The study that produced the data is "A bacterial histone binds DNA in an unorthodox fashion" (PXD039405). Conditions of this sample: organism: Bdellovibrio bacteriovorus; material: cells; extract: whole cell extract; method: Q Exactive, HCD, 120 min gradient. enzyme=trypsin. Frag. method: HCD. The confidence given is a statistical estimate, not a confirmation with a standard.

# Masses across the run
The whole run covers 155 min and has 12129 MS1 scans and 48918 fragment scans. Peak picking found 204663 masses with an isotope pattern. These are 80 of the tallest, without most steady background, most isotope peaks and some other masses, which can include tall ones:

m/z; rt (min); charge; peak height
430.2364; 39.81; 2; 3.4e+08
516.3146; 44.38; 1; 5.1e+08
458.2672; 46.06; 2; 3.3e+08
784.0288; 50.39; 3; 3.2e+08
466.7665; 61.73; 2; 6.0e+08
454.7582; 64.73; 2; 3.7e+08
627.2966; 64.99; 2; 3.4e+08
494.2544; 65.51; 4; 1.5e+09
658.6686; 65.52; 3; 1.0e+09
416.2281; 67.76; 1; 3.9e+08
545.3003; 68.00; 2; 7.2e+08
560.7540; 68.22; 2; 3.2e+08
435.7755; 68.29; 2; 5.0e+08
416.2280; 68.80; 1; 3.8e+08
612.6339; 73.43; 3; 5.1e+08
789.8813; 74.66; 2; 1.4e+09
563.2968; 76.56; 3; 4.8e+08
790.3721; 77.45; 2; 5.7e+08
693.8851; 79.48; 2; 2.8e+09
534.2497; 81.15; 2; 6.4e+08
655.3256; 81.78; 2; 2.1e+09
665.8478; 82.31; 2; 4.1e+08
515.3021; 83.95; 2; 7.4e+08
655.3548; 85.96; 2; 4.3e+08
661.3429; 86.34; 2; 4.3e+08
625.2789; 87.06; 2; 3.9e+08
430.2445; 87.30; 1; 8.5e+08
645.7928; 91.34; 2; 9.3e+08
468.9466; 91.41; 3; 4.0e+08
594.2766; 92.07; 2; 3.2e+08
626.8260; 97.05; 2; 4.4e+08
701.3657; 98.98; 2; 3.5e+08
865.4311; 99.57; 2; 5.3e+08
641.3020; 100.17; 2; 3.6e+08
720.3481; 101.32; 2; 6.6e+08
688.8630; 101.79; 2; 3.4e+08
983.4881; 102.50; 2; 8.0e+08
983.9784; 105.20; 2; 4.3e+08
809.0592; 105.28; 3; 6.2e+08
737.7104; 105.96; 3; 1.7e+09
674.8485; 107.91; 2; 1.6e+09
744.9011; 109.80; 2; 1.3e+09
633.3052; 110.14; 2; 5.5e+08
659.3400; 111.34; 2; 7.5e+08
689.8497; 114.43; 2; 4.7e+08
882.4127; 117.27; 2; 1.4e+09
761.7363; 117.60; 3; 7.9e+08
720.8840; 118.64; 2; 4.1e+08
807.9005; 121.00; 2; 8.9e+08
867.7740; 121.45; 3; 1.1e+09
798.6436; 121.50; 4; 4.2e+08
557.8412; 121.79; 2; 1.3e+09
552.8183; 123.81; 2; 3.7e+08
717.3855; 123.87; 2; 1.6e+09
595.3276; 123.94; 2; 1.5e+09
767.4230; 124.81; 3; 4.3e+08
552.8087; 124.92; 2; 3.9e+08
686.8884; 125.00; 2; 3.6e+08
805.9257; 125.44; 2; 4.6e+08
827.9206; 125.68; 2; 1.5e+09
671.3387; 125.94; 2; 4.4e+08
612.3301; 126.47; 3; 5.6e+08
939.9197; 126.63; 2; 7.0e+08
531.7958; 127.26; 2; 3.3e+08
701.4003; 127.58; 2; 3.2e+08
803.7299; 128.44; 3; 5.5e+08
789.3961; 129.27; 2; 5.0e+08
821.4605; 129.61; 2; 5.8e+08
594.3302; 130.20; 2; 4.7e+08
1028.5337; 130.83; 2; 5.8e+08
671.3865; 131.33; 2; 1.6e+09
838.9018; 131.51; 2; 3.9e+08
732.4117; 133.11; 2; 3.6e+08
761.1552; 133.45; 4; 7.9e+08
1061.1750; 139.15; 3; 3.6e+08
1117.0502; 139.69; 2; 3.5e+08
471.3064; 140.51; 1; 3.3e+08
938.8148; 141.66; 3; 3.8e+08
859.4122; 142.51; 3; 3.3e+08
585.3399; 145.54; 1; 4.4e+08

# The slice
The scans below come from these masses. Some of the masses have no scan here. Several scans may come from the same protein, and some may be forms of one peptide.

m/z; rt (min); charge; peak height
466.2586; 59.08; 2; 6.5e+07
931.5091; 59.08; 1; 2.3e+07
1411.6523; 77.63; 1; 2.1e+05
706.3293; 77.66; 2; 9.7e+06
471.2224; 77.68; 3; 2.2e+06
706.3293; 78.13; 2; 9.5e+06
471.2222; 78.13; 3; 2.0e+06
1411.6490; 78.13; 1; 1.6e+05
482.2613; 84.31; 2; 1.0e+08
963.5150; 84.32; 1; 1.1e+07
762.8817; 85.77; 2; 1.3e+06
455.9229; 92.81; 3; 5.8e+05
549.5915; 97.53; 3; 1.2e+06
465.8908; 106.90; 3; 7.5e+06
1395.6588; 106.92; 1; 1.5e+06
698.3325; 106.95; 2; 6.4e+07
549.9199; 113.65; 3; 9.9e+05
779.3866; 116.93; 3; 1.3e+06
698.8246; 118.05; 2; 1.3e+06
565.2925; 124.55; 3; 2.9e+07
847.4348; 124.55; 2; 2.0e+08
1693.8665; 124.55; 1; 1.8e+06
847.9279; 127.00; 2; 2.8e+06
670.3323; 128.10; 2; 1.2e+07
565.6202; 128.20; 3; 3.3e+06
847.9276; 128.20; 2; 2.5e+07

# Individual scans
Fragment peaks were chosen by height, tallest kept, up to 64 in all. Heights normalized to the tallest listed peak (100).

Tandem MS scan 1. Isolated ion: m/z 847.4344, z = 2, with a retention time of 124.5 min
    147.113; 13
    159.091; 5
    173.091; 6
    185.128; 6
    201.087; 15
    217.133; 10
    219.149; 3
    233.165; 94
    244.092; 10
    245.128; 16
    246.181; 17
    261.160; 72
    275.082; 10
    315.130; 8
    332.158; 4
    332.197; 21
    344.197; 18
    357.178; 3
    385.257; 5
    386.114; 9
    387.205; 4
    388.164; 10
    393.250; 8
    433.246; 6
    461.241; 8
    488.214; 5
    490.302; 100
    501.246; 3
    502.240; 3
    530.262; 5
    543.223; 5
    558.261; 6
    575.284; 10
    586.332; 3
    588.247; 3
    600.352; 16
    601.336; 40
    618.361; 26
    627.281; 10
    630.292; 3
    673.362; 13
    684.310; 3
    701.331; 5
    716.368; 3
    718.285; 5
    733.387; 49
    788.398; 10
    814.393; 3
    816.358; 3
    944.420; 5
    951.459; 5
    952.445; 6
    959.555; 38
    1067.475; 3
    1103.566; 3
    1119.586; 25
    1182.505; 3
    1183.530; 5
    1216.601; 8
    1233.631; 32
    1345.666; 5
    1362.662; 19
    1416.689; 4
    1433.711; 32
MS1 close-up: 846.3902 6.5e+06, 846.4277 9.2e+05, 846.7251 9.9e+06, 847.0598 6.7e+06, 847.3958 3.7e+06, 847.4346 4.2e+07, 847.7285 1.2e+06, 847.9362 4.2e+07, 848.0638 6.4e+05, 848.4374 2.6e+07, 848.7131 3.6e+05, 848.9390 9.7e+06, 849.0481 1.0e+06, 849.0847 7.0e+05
Top candidate: FLAENC[Carbamidomethyl]LLDQPFVK
Posterior probability: 99%
Source protein: Elongation factor Ts (tsf, P61331)
Marked peaks:
- y1, 147.113
- internal AE-CO, 173.091
- internal LA, 185.128
- internal AE, 201.087
- internal PF-CO, 217.133
- a2, 233.165
- internal EN, 244.092
- internal PF, 245.128
- y2, 246.181
- b2, 261.160
- internal NC[Carbamidomethyl], 275.082
- internal AEN, 315.130
- b3, 332.197
- internal PFV, 344.197
- internal LDQ, 357.178
- internal C[Carbamidomethyl]LL, 387.205
- internal NC[Carbamidomethyl]L, 388.164
- y3, 393.250
- a4, 433.246
- b4, 461.241
- internal DQPF, 488.214
- y4, 490.302
- internal NC[Carbamidomethyl]LL, 501.246
- b5-NH3, 558.261
- b5, 575.284
- y5-NH3, 601.336
- y5, 618.361
- y6-NH3, 716.368
- b6-NH3, 718.285
- y6, 733.387
- y8, 959.555
- y9, 1119.586
- y10-NH3, 1216.601
- y10, 1233.631
- y11, 1362.662
- y12-NH3, 1416.689
- y12, 1433.711

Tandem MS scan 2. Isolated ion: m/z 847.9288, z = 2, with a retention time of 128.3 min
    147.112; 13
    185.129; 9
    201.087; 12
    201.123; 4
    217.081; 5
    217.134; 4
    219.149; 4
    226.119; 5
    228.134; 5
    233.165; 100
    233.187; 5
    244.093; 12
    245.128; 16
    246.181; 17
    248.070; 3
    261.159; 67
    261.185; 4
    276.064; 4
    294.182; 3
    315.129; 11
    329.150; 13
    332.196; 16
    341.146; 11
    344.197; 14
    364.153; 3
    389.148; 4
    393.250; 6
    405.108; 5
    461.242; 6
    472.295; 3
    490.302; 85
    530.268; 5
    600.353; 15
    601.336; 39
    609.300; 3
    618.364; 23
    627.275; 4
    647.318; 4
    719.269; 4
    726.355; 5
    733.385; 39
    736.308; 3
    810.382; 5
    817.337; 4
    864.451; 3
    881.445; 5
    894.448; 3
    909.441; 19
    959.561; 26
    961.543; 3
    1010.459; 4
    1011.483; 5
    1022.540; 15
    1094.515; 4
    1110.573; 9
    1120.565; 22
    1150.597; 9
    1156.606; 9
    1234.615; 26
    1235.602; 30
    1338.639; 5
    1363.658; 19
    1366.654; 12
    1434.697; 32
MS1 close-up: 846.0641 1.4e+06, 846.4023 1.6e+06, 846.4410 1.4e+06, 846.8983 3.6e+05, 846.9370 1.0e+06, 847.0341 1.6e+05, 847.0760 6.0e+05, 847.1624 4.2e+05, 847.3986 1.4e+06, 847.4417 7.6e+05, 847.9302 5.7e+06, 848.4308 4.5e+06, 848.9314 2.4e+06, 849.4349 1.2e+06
Compared with scan 1, the neutral mass is about 0.99 Da heavier. Shared peaks include scan 1's b4, y1, y2, y3, y4, y5, y6 and y8. Moved by the same mass: that scan's y10 to 1234.615, y11 to 1363.658, y12 to 1434.697.
Top candidate: FLAEN[Deamidated]C[Carbamidomethyl]LLDQPFVK
Posterior probability: 99%
Source protein: Elongation factor Ts (tsf, P61331)
Marked peaks:
- y1, 147.112
- internal LA, 185.129
- internal AE, 201.087
- internal PF-CO, 217.134
- internal QP, 226.119
- a2, 233.165
- internal DQ, 244.093
- internal PF, 245.128
- y2, 246.181
- internal N[Deamidated]C[Carbamidomethyl]-CO, 248.070
- b2, 261.159
- internal N[Deamidated]C[Carbamidomethyl], 276.064
- b3, 332.196
- internal DQP, 341.146
- internal PFV, 344.197
- internal N[Deamidated]C[Carbamidomethyl]L, 389.148
- y3, 393.250
- internal EN[Deamidated]C[Carbamidomethyl], 405.108
- b4, 461.242
- y4-H2O, 472.295
- y4, 490.302
- y5-NH3, 601.336
- y10-NH3 2+, 609.300
- y5, 618.364
- b6-NH3, 719.269
- y6, 733.385
- b6, 736.308
- y8, 959.561
- y10, 1234.615
- y11, 1363.658
- y12, 1434.697

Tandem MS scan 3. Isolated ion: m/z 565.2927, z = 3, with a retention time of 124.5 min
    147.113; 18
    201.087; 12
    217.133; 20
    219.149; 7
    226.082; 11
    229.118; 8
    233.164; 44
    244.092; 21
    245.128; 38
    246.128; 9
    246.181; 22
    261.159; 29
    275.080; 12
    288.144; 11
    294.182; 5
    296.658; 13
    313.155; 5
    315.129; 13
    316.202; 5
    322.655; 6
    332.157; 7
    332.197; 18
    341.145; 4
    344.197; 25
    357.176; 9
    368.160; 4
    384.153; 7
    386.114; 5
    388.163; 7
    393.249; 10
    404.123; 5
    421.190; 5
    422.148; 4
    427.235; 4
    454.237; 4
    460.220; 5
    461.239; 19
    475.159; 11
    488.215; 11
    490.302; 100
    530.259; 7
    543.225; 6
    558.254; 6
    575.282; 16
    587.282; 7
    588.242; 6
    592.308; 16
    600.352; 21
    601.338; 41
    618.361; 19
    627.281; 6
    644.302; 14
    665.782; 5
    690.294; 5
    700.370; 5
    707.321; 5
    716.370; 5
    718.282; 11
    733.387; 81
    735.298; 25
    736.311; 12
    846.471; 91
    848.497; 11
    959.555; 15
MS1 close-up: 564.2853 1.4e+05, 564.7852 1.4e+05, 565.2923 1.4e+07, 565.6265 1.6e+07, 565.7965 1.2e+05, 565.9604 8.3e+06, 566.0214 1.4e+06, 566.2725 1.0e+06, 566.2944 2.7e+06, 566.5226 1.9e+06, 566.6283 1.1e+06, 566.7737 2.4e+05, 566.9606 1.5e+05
Same neutral mass as scan 1, in a different charge state and at about the same time. Recurring here: that scan's b5, y1, y2, y3, y4, y5, y6 and y8.
Top candidate: FLAENC[Carbamidomethyl]LLDQPFVK
Posterior probability: 99%
Source protein: Elongation factor Ts (tsf, P61331)
Marked peaks:
- y1, 147.113
- internal AE, 201.087
- internal PF-CO, 217.133
- internal EN-H2O, 226.082
- internal LD, 229.118
- a2, 233.164
- internal EN, 244.092
- internal PF, 245.128
- y2, 246.181
- b2, 261.159
- internal NC[Carbamidomethyl], 275.080
- internal AEN, 315.129
- b3, 332.197
- internal DQP, 341.145
- internal PFV, 344.197
- internal LDQ, 357.176
- internal ENC[Carbamidomethyl]-H2O, 386.114
- internal NC[Carbamidomethyl]L, 388.163
- y3, 393.249
- internal ENC[Carbamidomethyl], 404.123
- b4, 461.239
- internal AENC[Carbamidomethyl], 475.159
- internal DQPF, 488.215
- y4, 490.302
- b5-NH3, 558.254
- b5, 575.282
- y5-NH3, 601.338
- y5, 618.361
- b6-NH3, 718.282
- y6, 733.387
- y7, 846.471
- y8, 959.555

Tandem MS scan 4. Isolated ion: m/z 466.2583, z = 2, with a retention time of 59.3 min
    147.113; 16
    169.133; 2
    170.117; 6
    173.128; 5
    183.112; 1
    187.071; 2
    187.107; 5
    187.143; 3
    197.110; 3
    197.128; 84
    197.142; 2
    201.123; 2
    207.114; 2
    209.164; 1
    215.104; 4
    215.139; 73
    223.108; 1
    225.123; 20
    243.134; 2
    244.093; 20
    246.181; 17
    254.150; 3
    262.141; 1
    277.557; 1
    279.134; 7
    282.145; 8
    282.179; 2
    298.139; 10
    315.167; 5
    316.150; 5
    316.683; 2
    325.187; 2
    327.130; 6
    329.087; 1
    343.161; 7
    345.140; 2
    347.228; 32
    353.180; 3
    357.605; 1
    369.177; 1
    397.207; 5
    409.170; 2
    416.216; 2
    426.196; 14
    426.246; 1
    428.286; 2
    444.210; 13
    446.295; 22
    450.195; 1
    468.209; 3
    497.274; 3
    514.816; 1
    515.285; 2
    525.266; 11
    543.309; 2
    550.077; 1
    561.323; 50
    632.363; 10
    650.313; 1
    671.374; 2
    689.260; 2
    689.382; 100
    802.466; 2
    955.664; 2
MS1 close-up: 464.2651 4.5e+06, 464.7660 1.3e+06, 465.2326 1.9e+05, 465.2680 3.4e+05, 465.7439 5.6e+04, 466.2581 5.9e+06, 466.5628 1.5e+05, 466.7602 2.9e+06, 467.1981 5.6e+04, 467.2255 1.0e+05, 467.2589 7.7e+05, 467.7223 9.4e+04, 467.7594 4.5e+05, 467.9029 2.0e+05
Top candidate: EIGADVTVK
Posterior probability: 99%
Source protein: Elongation factor Ts (tsf, P61331)
Marked peaks:
- y1, 147.113
- internal VT-CO, 173.128
- internal VT-H2O, 183.112
- internal AD, 187.071
- internal DV-CO, 187.107
- internal VT, 201.123
- internal DV, 215.104
- a2, 215.139
- b2-H2O, 225.123
- b2, 243.134
- internal GAD, 244.093
- y2, 246.181
- b3-H2O, 282.145
- internal DVT-H2O, 298.139
- internal DVT, 316.150
- y6 2+, 316.683
- internal GADV, 343.161
- y3, 347.228
- b4-H2O, 353.180
- y4-H2O, 428.286
- y4, 446.295
- b5-H2O, 468.209
- y5-H2O, 543.309
- y5, 561.323
- y6, 632.363
- y7-H2O, 671.374
- y7, 689.382
- y8, 802.466

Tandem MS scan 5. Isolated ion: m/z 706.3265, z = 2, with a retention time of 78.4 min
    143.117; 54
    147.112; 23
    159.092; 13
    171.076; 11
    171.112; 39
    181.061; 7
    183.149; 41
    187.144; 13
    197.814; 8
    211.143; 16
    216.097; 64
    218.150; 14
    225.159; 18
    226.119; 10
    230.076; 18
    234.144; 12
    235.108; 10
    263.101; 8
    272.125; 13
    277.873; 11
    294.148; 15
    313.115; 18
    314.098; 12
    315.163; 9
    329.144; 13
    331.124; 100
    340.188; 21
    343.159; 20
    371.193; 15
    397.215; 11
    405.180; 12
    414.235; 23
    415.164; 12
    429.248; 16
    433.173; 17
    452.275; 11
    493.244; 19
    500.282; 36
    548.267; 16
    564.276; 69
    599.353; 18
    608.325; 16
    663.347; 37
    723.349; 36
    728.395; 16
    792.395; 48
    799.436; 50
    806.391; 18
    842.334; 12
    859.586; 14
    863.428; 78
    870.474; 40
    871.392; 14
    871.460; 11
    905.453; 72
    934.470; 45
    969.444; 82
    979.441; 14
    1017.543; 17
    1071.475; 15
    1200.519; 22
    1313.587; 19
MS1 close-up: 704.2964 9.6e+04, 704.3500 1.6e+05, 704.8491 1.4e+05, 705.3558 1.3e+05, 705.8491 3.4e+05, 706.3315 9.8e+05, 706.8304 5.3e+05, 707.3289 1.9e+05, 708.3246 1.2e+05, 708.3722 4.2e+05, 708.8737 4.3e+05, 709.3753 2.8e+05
Top candidate: TNDFAAEVAAQM[Oxidation]K
Posterior probability: 90%
Source protein: Elongation factor Ts (tsf, P61331)
Marked peaks:
- y1, 147.112
- b2, 216.097
- internal AAE, 272.125
- y2, 294.148
- b3-H2O, 313.115
- b3-NH3, 314.098
- b3, 331.124
- internal AAEV, 371.193
- y3-NH3, 405.180
- y4, 493.244
- y5-CH4SO, 500.282
- y5, 564.276
- y6-CH4SO, 599.353
- y6, 663.347
- y7-CH4SO, 728.395
- y7, 792.395
- y8, 863.428
- y9, 934.470

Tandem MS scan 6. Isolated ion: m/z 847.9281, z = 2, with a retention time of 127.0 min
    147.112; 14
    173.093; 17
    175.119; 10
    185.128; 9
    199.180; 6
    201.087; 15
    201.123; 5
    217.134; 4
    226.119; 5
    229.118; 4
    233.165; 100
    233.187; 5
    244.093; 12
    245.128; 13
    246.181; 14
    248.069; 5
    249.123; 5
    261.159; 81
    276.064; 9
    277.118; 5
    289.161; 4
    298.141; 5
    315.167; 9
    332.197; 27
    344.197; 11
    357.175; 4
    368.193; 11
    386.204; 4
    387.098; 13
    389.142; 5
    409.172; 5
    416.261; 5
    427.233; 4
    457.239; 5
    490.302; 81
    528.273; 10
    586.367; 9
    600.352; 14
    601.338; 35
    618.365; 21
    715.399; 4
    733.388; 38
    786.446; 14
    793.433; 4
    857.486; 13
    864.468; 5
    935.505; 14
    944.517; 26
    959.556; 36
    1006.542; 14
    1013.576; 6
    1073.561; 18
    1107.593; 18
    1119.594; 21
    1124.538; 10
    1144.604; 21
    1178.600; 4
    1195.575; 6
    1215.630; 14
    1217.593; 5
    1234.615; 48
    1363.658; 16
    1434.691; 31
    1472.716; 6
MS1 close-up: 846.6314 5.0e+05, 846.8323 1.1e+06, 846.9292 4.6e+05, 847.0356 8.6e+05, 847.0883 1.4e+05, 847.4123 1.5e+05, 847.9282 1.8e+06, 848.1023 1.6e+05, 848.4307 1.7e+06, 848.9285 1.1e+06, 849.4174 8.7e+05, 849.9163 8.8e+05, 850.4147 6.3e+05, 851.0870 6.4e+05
Same precursor as scan 2. The peaks in common include that scan's y2, y4, y5, y6, y8, y10, y11 and y12.
Top candidate: FLAEN[Deamidated]C[Carbamidomethyl]LLDQPFVK
Posterior probability: 99%
Source protein: Elongation factor Ts (tsf, P61331)
Marked peaks:
- y1, 147.112
- internal AE-CO, 173.093
- internal LA, 185.128
- internal AE, 201.087
- internal LD-CO, 201.123
- internal PF-CO, 217.134
- internal QP, 226.119
- internal LD, 229.118
- a2, 233.165
- internal DQ, 244.093
- internal PF, 245.128
- y2, 246.181
- internal N[Deamidated]C[Carbamidomethyl]-CO, 248.069
- b2, 261.159
- internal N[Deamidated]C[Carbamidomethyl], 276.064
- b3, 332.197
- internal PFV, 344.197
- internal LDQ, 357.175
- y4, 490.302
- y5-NH3, 601.338
- y5, 618.365
- y6, 733.388
- y8, 959.556
- y9, 1119.594
- y10-NH3, 1217.593
- y10, 1234.615
- y11, 1363.658
- y12, 1434.691

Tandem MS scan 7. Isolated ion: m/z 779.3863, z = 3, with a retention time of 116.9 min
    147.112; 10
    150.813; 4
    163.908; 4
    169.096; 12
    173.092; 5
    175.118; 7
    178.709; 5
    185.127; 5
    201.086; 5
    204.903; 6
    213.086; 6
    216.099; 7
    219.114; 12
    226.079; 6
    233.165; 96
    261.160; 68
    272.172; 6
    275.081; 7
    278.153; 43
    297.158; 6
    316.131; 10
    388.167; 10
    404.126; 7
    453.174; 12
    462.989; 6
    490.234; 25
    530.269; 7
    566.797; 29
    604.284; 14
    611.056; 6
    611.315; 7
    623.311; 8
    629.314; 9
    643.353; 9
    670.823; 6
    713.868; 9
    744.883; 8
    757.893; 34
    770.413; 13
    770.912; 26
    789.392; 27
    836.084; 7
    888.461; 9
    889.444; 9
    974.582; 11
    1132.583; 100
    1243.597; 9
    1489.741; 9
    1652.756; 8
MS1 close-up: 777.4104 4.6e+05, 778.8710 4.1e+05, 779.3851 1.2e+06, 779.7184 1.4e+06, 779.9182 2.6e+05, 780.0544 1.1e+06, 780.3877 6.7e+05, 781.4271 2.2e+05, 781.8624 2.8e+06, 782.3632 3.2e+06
Relative to scan 3, the neutral mass is about 642.28 Da heavier. Shared peaks include that scan's b2 and y1. Moved by the same mass: that scan's y2 to 888.461 (y7 here), y4 to 1132.583 (y9 here).
Top candidate: FLAENC[Carbamidomethyl]LLDQPFVK[Carbamidomethyl]NPDMK
Posterior probability: 75%
Source protein: Elongation factor Ts (tsf, P61331), if the peptide is right
Marked peaks:
- y1, 147.112
- internal AE-CO, 173.092
- internal LA, 185.127
- internal AE, 201.086
- internal PD, 213.086
- a2, 233.165
- b2, 261.160
- internal NC[Carbamidomethyl], 275.081
- y2, 278.153
- internal NC[Carbamidomethyl]L, 388.167
- internal ENC[Carbamidomethyl], 404.126
- y4, 490.234
- y9 2+, 566.797
- internal PFVK[Carbamidomethyl]N, 643.353
- y12 2+, 744.883
- y6, 789.392
- y7, 888.461
- y9, 1132.583

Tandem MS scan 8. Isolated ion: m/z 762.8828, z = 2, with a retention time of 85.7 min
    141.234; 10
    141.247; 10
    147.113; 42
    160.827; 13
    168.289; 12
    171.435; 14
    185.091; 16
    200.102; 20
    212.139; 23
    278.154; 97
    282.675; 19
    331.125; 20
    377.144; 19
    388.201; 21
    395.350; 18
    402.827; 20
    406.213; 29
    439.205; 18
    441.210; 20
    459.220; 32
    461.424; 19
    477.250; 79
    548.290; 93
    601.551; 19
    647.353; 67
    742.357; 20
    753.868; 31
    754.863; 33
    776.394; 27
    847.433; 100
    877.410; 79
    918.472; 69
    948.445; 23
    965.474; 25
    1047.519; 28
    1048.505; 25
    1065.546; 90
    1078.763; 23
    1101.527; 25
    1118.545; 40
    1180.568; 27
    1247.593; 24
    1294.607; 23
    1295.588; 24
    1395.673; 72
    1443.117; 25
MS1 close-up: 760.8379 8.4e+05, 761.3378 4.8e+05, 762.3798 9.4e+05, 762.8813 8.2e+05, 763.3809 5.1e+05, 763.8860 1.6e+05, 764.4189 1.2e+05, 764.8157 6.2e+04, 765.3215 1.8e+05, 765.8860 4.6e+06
Top candidate: KTNDFAAEVAAQMK via the M+1 peak
Posterior probability: 99%
Source protein: Elongation factor Ts (tsf, P61331)
Marked peaks:
- y1, 147.113
- internal AQ, 200.102
- b2-H2O, 212.139
- y2, 278.154
- internal TND, 331.125
- internal NDF, 377.144
- y3-H2O, 388.201
- y3, 406.213
- b8 2+, 439.205
- b4-H2O, 441.210
- b4, 459.220
- y4, 477.250
- y5, 548.290
- y6, 647.353
- precursor-NH3 2+, 753.868
- y7, 776.394
- y8, 847.433
- b8, 877.410
- y9, 918.472
- b10, 1047.519
- y10-NH3, 1048.505
- y10, 1065.546
- b11-NH3, 1101.527
- b11, 1118.545
- y11, 1180.568
- y12, 1294.607
- y13, 1395.673

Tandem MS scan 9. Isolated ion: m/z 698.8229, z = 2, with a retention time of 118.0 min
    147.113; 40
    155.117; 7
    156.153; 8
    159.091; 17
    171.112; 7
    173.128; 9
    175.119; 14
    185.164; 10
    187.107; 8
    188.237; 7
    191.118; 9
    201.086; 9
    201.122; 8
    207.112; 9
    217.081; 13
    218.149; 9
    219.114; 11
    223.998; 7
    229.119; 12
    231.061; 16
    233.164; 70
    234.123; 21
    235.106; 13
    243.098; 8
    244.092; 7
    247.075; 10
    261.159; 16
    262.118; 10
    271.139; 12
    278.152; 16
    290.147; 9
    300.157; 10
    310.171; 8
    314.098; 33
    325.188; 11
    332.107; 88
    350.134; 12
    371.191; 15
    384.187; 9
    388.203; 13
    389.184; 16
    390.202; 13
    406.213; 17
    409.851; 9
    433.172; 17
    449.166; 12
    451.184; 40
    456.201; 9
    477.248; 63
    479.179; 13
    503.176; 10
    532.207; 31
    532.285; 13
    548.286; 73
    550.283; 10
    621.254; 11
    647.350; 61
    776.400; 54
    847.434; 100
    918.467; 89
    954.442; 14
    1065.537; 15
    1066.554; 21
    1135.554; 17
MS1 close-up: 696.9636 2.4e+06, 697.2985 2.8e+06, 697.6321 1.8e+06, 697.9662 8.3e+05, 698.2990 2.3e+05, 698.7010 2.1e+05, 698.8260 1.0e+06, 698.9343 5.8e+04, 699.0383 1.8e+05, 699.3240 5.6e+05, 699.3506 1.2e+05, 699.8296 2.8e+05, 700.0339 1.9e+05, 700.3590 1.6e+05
Top candidate: TN[Deamidated]DFAAEVAAQMK
Posterior probability: 99%
Source protein: Elongation factor Ts (tsf, P61331)
Marked peaks:
- y1, 147.113
- internal VA, 171.112
- internal FA-CO, 191.118
- internal AE, 201.086
- internal EV-CO, 201.122
- b2, 217.081
- internal FA, 219.114
- internal EV, 229.119
- internal N[Deamidated]D, 231.061
- internal AAQ, 271.139
- y2, 278.152
- internal FAA, 290.147
- internal AEV, 300.157
- b3-H2O, 314.098
- b3, 332.107
- internal AAEV, 371.191
- y3-H2O, 388.203
- y3-NH3, 389.184
- y3, 406.213
- internal N[Deamidated]DFA, 449.166
- a4, 451.184
- y4, 477.248
- b4, 479.179
- b5-H2O, 532.207
- y5, 548.286
- b6, 621.254
- y6, 647.350
- y7, 776.400
- y8, 847.434
- y9, 918.467
- y10, 1065.537

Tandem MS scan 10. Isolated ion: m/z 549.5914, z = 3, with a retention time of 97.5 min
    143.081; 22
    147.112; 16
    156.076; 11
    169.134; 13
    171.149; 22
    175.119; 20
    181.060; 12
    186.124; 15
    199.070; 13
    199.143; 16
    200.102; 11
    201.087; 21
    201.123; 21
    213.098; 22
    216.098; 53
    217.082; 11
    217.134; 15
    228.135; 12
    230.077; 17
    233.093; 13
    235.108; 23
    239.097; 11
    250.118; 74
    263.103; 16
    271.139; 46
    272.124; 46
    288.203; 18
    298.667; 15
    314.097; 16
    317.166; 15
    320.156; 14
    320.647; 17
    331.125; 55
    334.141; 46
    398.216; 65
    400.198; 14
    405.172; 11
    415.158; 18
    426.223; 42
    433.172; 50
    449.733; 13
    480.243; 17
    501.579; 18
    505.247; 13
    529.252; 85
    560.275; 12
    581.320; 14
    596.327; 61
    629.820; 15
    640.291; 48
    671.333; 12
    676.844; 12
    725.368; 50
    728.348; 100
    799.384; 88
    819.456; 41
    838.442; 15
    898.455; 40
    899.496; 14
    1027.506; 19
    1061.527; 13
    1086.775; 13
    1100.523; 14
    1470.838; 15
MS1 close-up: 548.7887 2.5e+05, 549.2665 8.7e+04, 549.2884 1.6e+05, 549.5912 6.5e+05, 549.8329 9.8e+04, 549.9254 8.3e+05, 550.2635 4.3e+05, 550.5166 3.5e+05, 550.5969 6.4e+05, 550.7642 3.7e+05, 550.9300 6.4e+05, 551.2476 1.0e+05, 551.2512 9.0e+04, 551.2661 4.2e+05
Against scan 5, this peptide measures about 235.11 Da heavier. Shared peaks include that scan's b2 and b3. Shifted by that mass: that scan's y2 to 529.252 (y4 here), y4 to 728.348 (y6 here), y5 to 799.384 (y7 here), y6 to 898.455 (y8 here), y7 to 1027.506 (y9 here).
Top candidate: TNDFAAEVAAQMK[Carbamidomethyl]GH
Posterior probability: 70%
Source protein: Elongation factor Ts (tsf, P61331), if the peptide is right
Marked peaks:
- y1, 156.076
- b2-NH3, 199.070
- y2, 213.098
- b2, 216.098
- internal AAQ, 271.139
- internal AAE, 272.124
- b3-NH3, 314.097
- y5-NH3 2+, 320.647
- b3, 331.125
- internal DFA, 334.141
- y3, 398.216
- y7 2+, 400.198
- y8 2+, 449.733
- y9-H2O 2+, 505.247
- y4, 529.252
- y5-NH3, 640.291
- y6, 728.348
- y7, 799.384
- y8, 898.455
- y9, 1027.506

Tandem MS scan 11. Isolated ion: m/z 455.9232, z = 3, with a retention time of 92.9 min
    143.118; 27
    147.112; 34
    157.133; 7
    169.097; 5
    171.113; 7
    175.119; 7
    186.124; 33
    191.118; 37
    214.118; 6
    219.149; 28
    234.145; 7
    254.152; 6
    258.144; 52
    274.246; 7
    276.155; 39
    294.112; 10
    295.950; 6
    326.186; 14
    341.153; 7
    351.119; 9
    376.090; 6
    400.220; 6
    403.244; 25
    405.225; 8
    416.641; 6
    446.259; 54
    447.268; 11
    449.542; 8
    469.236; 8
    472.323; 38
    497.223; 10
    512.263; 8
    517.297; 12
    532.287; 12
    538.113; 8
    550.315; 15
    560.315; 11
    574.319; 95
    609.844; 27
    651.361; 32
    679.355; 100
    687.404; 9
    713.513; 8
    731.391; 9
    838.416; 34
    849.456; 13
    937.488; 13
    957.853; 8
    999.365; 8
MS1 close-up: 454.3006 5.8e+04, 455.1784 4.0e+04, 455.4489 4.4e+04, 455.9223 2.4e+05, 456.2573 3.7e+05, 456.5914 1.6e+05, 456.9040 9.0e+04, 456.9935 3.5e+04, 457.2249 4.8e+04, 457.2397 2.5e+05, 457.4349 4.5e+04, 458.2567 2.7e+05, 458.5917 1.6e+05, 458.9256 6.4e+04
Top candidate: FVRFELGAGIEK
Posterior probability: 99%
Source protein: Elongation factor Ts (tsf, P61331)
Marked peaks:
- internal LG-CO, 143.118
- y1, 147.112
- internal LG, 171.113
- a2, 219.149
- y2-H2O, 258.144
- y2, 276.155
- b3, 403.244
- y4, 446.259
- y5, 517.297
- internal VRFE, 532.287
- b4, 550.315
- y10 2+, 560.315
- y6, 574.319
- y11 2+, 609.844
- a5, 651.361
- b5, 679.355
- y7, 687.404
- b7, 849.456

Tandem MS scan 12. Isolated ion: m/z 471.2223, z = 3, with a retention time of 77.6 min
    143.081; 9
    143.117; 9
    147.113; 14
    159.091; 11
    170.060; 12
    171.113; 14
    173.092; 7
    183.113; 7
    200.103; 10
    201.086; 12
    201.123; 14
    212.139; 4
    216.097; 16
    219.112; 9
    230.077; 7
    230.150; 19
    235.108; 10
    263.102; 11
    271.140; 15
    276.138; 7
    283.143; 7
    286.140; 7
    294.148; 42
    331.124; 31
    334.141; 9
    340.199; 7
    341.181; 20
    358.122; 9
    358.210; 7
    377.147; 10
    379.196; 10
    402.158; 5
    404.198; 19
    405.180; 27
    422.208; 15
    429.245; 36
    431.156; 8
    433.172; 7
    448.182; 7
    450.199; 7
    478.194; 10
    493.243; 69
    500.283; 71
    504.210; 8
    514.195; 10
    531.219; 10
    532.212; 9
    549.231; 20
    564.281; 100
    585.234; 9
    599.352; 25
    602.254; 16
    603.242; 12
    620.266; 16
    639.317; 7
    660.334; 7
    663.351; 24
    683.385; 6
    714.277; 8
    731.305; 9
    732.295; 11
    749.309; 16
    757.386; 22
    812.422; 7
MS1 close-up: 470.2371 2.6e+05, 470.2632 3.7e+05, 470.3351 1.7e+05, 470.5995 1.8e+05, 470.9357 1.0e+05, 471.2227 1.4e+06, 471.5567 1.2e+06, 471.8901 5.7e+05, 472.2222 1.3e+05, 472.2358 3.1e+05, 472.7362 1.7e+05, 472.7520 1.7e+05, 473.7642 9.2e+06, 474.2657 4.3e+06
The same neutral mass as scan 5, in a different charge state. The peaks in common include scan 5's b2, b3, y1, y2, y4, y5 and y6.
Top candidate: TNDFAAEVAAQM[Oxidation]K
Posterior probability: 99%
Source protein: Elongation factor Ts (tsf, P61331)
Marked peaks:
- internal AA, 143.081
- internal VA-CO, 143.117
- y1, 147.113
- internal VA, 171.113
- internal AE-CO, 173.092
- internal AQ, 200.103
- internal AE, 201.086
- b2, 216.097
- internal FA, 219.112
- internal ND, 230.077
- y2-CH4SO, 230.150
- internal DF-CO, 235.108
- internal DF, 263.102
- internal AAQ, 271.140
- y2-H2O, 276.138
- y2, 294.148
- b3, 331.124
- internal DFA, 334.141
- y3-CH4SO, 358.210
- internal NDF, 377.147
- y3-H2O, 404.198
- y3-NH3, 405.180
- y3, 422.208
- y4-CH4SO, 429.245
- internal NDFA, 448.182
- a4, 450.199
- b4, 478.194
- y4, 493.243
- y5-CH4SO, 500.283
- b5-H2O, 531.219
- b5, 549.231
- y5, 564.281
- y6-CH4SO, 599.352
- b6-H2O, 602.254
- b6-NH3, 603.242
- b6, 620.266
- y6, 663.351
- b7-H2O, 731.305
- b7, 749.309

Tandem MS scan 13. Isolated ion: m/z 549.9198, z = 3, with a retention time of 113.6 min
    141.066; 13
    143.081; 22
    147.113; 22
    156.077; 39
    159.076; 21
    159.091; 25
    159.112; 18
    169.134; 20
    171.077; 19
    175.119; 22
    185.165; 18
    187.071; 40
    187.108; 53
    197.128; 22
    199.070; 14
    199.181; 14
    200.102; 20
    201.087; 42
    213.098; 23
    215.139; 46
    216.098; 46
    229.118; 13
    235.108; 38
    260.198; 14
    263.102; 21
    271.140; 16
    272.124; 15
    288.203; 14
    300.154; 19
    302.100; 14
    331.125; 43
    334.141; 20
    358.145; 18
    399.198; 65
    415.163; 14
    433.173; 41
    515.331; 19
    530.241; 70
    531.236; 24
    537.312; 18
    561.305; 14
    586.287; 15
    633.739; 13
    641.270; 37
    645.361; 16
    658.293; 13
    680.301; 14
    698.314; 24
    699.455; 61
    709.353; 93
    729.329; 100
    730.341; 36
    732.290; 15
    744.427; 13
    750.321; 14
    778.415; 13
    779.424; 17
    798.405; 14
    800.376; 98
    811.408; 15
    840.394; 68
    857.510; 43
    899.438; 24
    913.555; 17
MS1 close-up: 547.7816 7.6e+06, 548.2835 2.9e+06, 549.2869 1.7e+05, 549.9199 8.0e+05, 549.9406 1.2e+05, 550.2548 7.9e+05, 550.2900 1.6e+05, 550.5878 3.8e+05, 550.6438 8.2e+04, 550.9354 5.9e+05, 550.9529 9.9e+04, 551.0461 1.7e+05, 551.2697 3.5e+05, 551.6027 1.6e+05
Relative to scan 12, the neutral mass is about 236.09 Da heavier. The peaks in common include that scan's b2 and b3. Moved by the same mass: scan 12's y2 to 530.241 (y4 here), y3 to 658.293 (y5 here), y4 to 729.329 (y6 here), y5 to 800.376 (y7 here), y6 to 899.438 (y8 here).
Top candidate: TNDFAAEVAAQMK[Carboxymethyl]GH
Posterior probability: 75%
Source protein: Elongation factor Ts (tsf, P61331), if the peptide is right
Marked peaks:
- y1, 156.077
- b2-NH3, 199.070
- y3 2+, 200.102
- y2, 213.098
- b2, 216.098
- internal AAQ, 271.140
- internal AAE, 272.124
- internal AEV, 300.154
- b3, 331.125
- internal DFA, 334.141
- y3, 399.198
- y4, 530.241
- y5-NH3, 641.270
- y5, 658.293
- y6, 729.329
- b7-NH3, 732.290
- y7, 800.376
- y8, 899.438

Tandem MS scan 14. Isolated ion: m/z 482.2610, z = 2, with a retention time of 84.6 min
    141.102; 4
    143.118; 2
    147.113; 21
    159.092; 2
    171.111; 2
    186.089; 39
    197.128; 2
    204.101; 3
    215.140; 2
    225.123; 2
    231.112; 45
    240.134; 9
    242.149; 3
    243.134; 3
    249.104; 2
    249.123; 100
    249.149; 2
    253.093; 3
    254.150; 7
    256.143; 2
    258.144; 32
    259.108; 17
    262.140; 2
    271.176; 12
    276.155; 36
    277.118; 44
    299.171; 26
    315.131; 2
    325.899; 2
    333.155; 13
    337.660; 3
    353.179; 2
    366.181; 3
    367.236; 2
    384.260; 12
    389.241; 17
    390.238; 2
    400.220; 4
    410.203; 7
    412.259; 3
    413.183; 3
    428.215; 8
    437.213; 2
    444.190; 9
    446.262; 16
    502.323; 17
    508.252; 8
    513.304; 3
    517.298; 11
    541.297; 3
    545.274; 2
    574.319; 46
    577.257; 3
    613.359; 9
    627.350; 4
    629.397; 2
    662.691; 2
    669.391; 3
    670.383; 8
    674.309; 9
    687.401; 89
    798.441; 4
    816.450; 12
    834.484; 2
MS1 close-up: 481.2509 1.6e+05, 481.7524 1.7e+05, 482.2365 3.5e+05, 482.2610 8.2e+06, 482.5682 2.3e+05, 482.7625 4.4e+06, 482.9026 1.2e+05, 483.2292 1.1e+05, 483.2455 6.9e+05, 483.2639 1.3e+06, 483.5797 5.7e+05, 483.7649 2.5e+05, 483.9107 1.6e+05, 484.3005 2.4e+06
Compared with scan 11, this peptide measures about 402.24 Da lighter. The peaks in common include that scan's y1, y2, y4, y5, y6 and y7. Moved by the same mass: that scan's b5 to 277.118 (b2 here).
Top candidate: FELGAGIEK
Posterior probability: 99%
Source protein: Elongation factor Ts (tsf, P61331)
Marked peaks:
- internal LG-CO, 143.118
- y1, 147.113
- internal LG, 171.111
- internal GAG, 186.089
- internal EL-CO, 215.140
- internal EL-H2O, 225.123
- internal LGA, 242.149
- internal EL, 243.134
- a2, 249.123
- y2-H2O, 258.144
- b2-H2O, 259.108
- y2, 276.155
- b2, 277.118
- internal LGAG, 299.171
- y3, 389.241
- y4, 446.262
- y5, 517.298
- y6, 574.319
- y7-H2O, 669.391
- y7, 687.401
- y8-H2O, 798.441
- y8, 816.450

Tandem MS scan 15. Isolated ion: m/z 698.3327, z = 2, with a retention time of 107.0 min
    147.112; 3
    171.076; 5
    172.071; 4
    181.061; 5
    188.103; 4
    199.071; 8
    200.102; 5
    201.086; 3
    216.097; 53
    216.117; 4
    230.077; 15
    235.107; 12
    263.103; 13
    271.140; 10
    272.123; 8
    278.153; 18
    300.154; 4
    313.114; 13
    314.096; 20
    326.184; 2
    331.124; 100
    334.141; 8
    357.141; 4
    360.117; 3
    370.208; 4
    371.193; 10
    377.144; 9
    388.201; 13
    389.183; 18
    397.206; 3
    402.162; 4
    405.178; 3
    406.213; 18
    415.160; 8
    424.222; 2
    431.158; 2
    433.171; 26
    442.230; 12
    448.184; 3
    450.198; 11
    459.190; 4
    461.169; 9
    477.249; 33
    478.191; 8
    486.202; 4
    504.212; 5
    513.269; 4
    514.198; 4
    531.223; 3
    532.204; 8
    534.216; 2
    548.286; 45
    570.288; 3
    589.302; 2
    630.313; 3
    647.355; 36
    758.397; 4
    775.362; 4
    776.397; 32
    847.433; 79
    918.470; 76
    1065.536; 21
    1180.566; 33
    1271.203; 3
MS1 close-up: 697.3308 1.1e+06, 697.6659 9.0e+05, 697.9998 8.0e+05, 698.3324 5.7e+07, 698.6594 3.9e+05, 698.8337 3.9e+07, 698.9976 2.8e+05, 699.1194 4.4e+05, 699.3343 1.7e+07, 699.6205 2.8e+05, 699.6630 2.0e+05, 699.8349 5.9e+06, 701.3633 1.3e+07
Against scan 9, this peptide measures about 0.98 Da lighter. Recurring here: that scan's y3, y4, y5, y6, y7, y8, y9 and y10. Shifted by that mass: that scan's b2 to 216.097, b3 to 331.124, b4 to 478.191.
Top candidate: TNDFAAEVAAQMK
Posterior probability: 99%
Source protein: Elongation factor Ts (tsf, P61331)
Marked peaks:
- y1, 147.112
- a2, 188.103
- b2-NH3, 199.071
- internal AQ, 200.102
- internal AE, 201.086
- b2, 216.097
- internal ND, 230.077
- internal DF-CO, 235.107
- internal DF, 263.103
- internal AAQ, 271.140
- internal AAE, 272.123
- y2, 278.153
- internal AEV, 300.154
- b3-H2O, 313.114
- b3-NH3, 314.096
- b3, 331.124
- internal DFA, 334.141
- internal VAAQ, 370.208
- internal AAEV, 371.193
- internal NDF, 377.144
- y3-H2O, 388.201
- y3-NH3, 389.183
- internal DFAA, 405.178
- y3, 406.213
- y8 2+, 424.222
- internal NDFA, 448.184
- a4, 450.198
- b4-NH3, 461.169
- y4, 477.249
- b4, 478.191
- b5-H2O, 531.223
- b5-NH3, 532.204
- y5, 548.286
- y6, 647.355
- y7, 776.397
- y8, 847.433
- y9, 918.470
- y10, 1065.536
- y11, 1180.566

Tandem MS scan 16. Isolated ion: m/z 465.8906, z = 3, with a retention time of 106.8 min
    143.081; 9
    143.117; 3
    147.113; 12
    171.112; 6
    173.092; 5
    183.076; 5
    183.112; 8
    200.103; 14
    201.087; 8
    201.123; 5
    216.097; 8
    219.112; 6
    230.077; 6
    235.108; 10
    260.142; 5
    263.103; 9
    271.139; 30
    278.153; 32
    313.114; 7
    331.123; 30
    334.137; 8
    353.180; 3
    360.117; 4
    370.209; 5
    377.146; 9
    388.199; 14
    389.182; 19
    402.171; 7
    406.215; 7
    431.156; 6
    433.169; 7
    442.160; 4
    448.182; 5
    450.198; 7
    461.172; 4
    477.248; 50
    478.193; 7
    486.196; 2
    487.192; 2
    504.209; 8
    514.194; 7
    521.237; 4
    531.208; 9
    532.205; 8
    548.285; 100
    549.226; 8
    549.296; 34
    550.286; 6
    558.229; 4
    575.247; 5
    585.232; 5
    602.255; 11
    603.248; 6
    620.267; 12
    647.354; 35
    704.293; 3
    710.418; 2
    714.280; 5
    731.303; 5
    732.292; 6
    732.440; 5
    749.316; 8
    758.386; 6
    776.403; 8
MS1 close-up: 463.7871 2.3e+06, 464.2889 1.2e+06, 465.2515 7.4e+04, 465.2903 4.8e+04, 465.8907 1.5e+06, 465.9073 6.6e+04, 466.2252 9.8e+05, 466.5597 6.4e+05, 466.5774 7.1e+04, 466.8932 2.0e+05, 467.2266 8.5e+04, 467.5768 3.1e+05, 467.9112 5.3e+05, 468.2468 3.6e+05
Same neutral mass as scan 15, at another charge and at about the same time. Shared peaks include scan 15's b4, y1, y2, y3, y4, y5, y6 and y7.
Top candidate: TNDFAAEVAAQMK
Posterior probability: 99%
Source protein: Elongation factor Ts (tsf, P61331)
Marked peaks:
- internal AA, 143.081
- internal VA-CO, 143.117
- y1, 147.113
- internal VA, 171.112
- internal AE-CO, 173.092
- internal AE-H2O, 183.076
- internal AQ, 200.103
- internal AE, 201.087
- b2, 216.097
- internal FA, 219.112
- internal ND, 230.077
- internal DF-CO, 235.108
- y2-H2O, 260.142
- internal DF, 263.103
- internal AAQ, 271.139
- y2, 278.153
- b3-H2O, 313.114
- b3, 331.123
- internal DFA, 334.137
- internal VAAQ, 370.209
- internal NDF, 377.146
- y3-H2O, 388.199
- y3-NH3, 389.182
- y3, 406.215
- internal NDFA, 448.182
- a4, 450.198
- y4, 477.248
- b4, 478.193
- a5, 521.237
- b5-NH3, 532.205
- y5, 548.285
- b5, 549.226
- b6-H2O, 602.255
- b6, 620.267
- y6, 647.354
- b7-H2O, 731.303
- b7, 749.316
- y7-H2O, 758.386
- y7, 776.403

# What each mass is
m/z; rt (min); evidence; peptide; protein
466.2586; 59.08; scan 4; EIGADVTVK; tsf
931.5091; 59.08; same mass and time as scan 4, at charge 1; EIGADVTVK; tsf
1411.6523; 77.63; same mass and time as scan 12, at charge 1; TNDFAAEVAAQM[Oxidation]K; tsf
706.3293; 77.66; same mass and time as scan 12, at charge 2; TNDFAAEVAAQM[Oxidation]K; tsf
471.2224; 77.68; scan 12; TNDFAAEVAAQM[Oxidation]K; tsf
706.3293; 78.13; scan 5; TNDFAAEVAAQM[Oxidation]K; tsf
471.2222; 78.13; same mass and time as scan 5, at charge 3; TNDFAAEVAAQM[Oxidation]K; tsf
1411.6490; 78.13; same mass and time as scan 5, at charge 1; TNDFAAEVAAQM[Oxidation]K; tsf
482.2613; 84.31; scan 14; FELGAGIEK; tsf
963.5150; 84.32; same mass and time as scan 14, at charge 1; FELGAGIEK; tsf
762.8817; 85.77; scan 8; KTNDFAAEVAAQMK via the M+1 peak; tsf
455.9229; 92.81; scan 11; FVRFELGAGIEK; tsf
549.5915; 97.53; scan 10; TNDFAAEVAAQMK[Carbamidomethyl]GH (uncertain); tsf, if the peptide is right
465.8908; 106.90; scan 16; TNDFAAEVAAQMK; tsf
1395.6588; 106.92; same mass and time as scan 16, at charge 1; TNDFAAEVAAQMK; tsf
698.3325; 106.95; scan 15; TNDFAAEVAAQMK; tsf
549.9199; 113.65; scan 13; TNDFAAEVAAQMK[Carboxymethyl]GH (uncertain); tsf, if the peptide is right
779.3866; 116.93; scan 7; FLAENC[Carbamidomethyl]LLDQPFVK[Carbamidomethyl]NPDMK (uncertain); tsf, if the peptide is right
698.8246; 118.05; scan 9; TN[Deamidated]DFAAEVAAQMK; tsf
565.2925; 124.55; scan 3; FLAENC[Carbamidomethyl]LLDQPFVK; tsf
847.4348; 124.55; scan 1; FLAENC[Carbamidomethyl]LLDQPFVK; tsf
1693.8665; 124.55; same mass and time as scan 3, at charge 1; FLAENC[Carbamidomethyl]LLDQPFVK; tsf
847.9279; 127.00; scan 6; FLAEN[Deamidated]C[Carbamidomethyl]LLDQPFVK; tsf
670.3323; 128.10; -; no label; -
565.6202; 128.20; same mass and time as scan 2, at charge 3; FLAEN[Deamidated]C[Carbamidomethyl]LLDQPFVK; tsf
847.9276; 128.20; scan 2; FLAEN[Deamidated]C[Carbamidomethyl]LLDQPFVK; tsf

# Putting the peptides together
- Scans 1, 2, 3, 4, 5, 6, 8, 9, 11, 12, 14, 15 and 16: 6 peptides of Elongation factor Ts (tsf, P61331). These scans cover residues 242-255, 271-279 and 281-306 of its 308 residues. Scans 7, 10 and 13 may belong here too.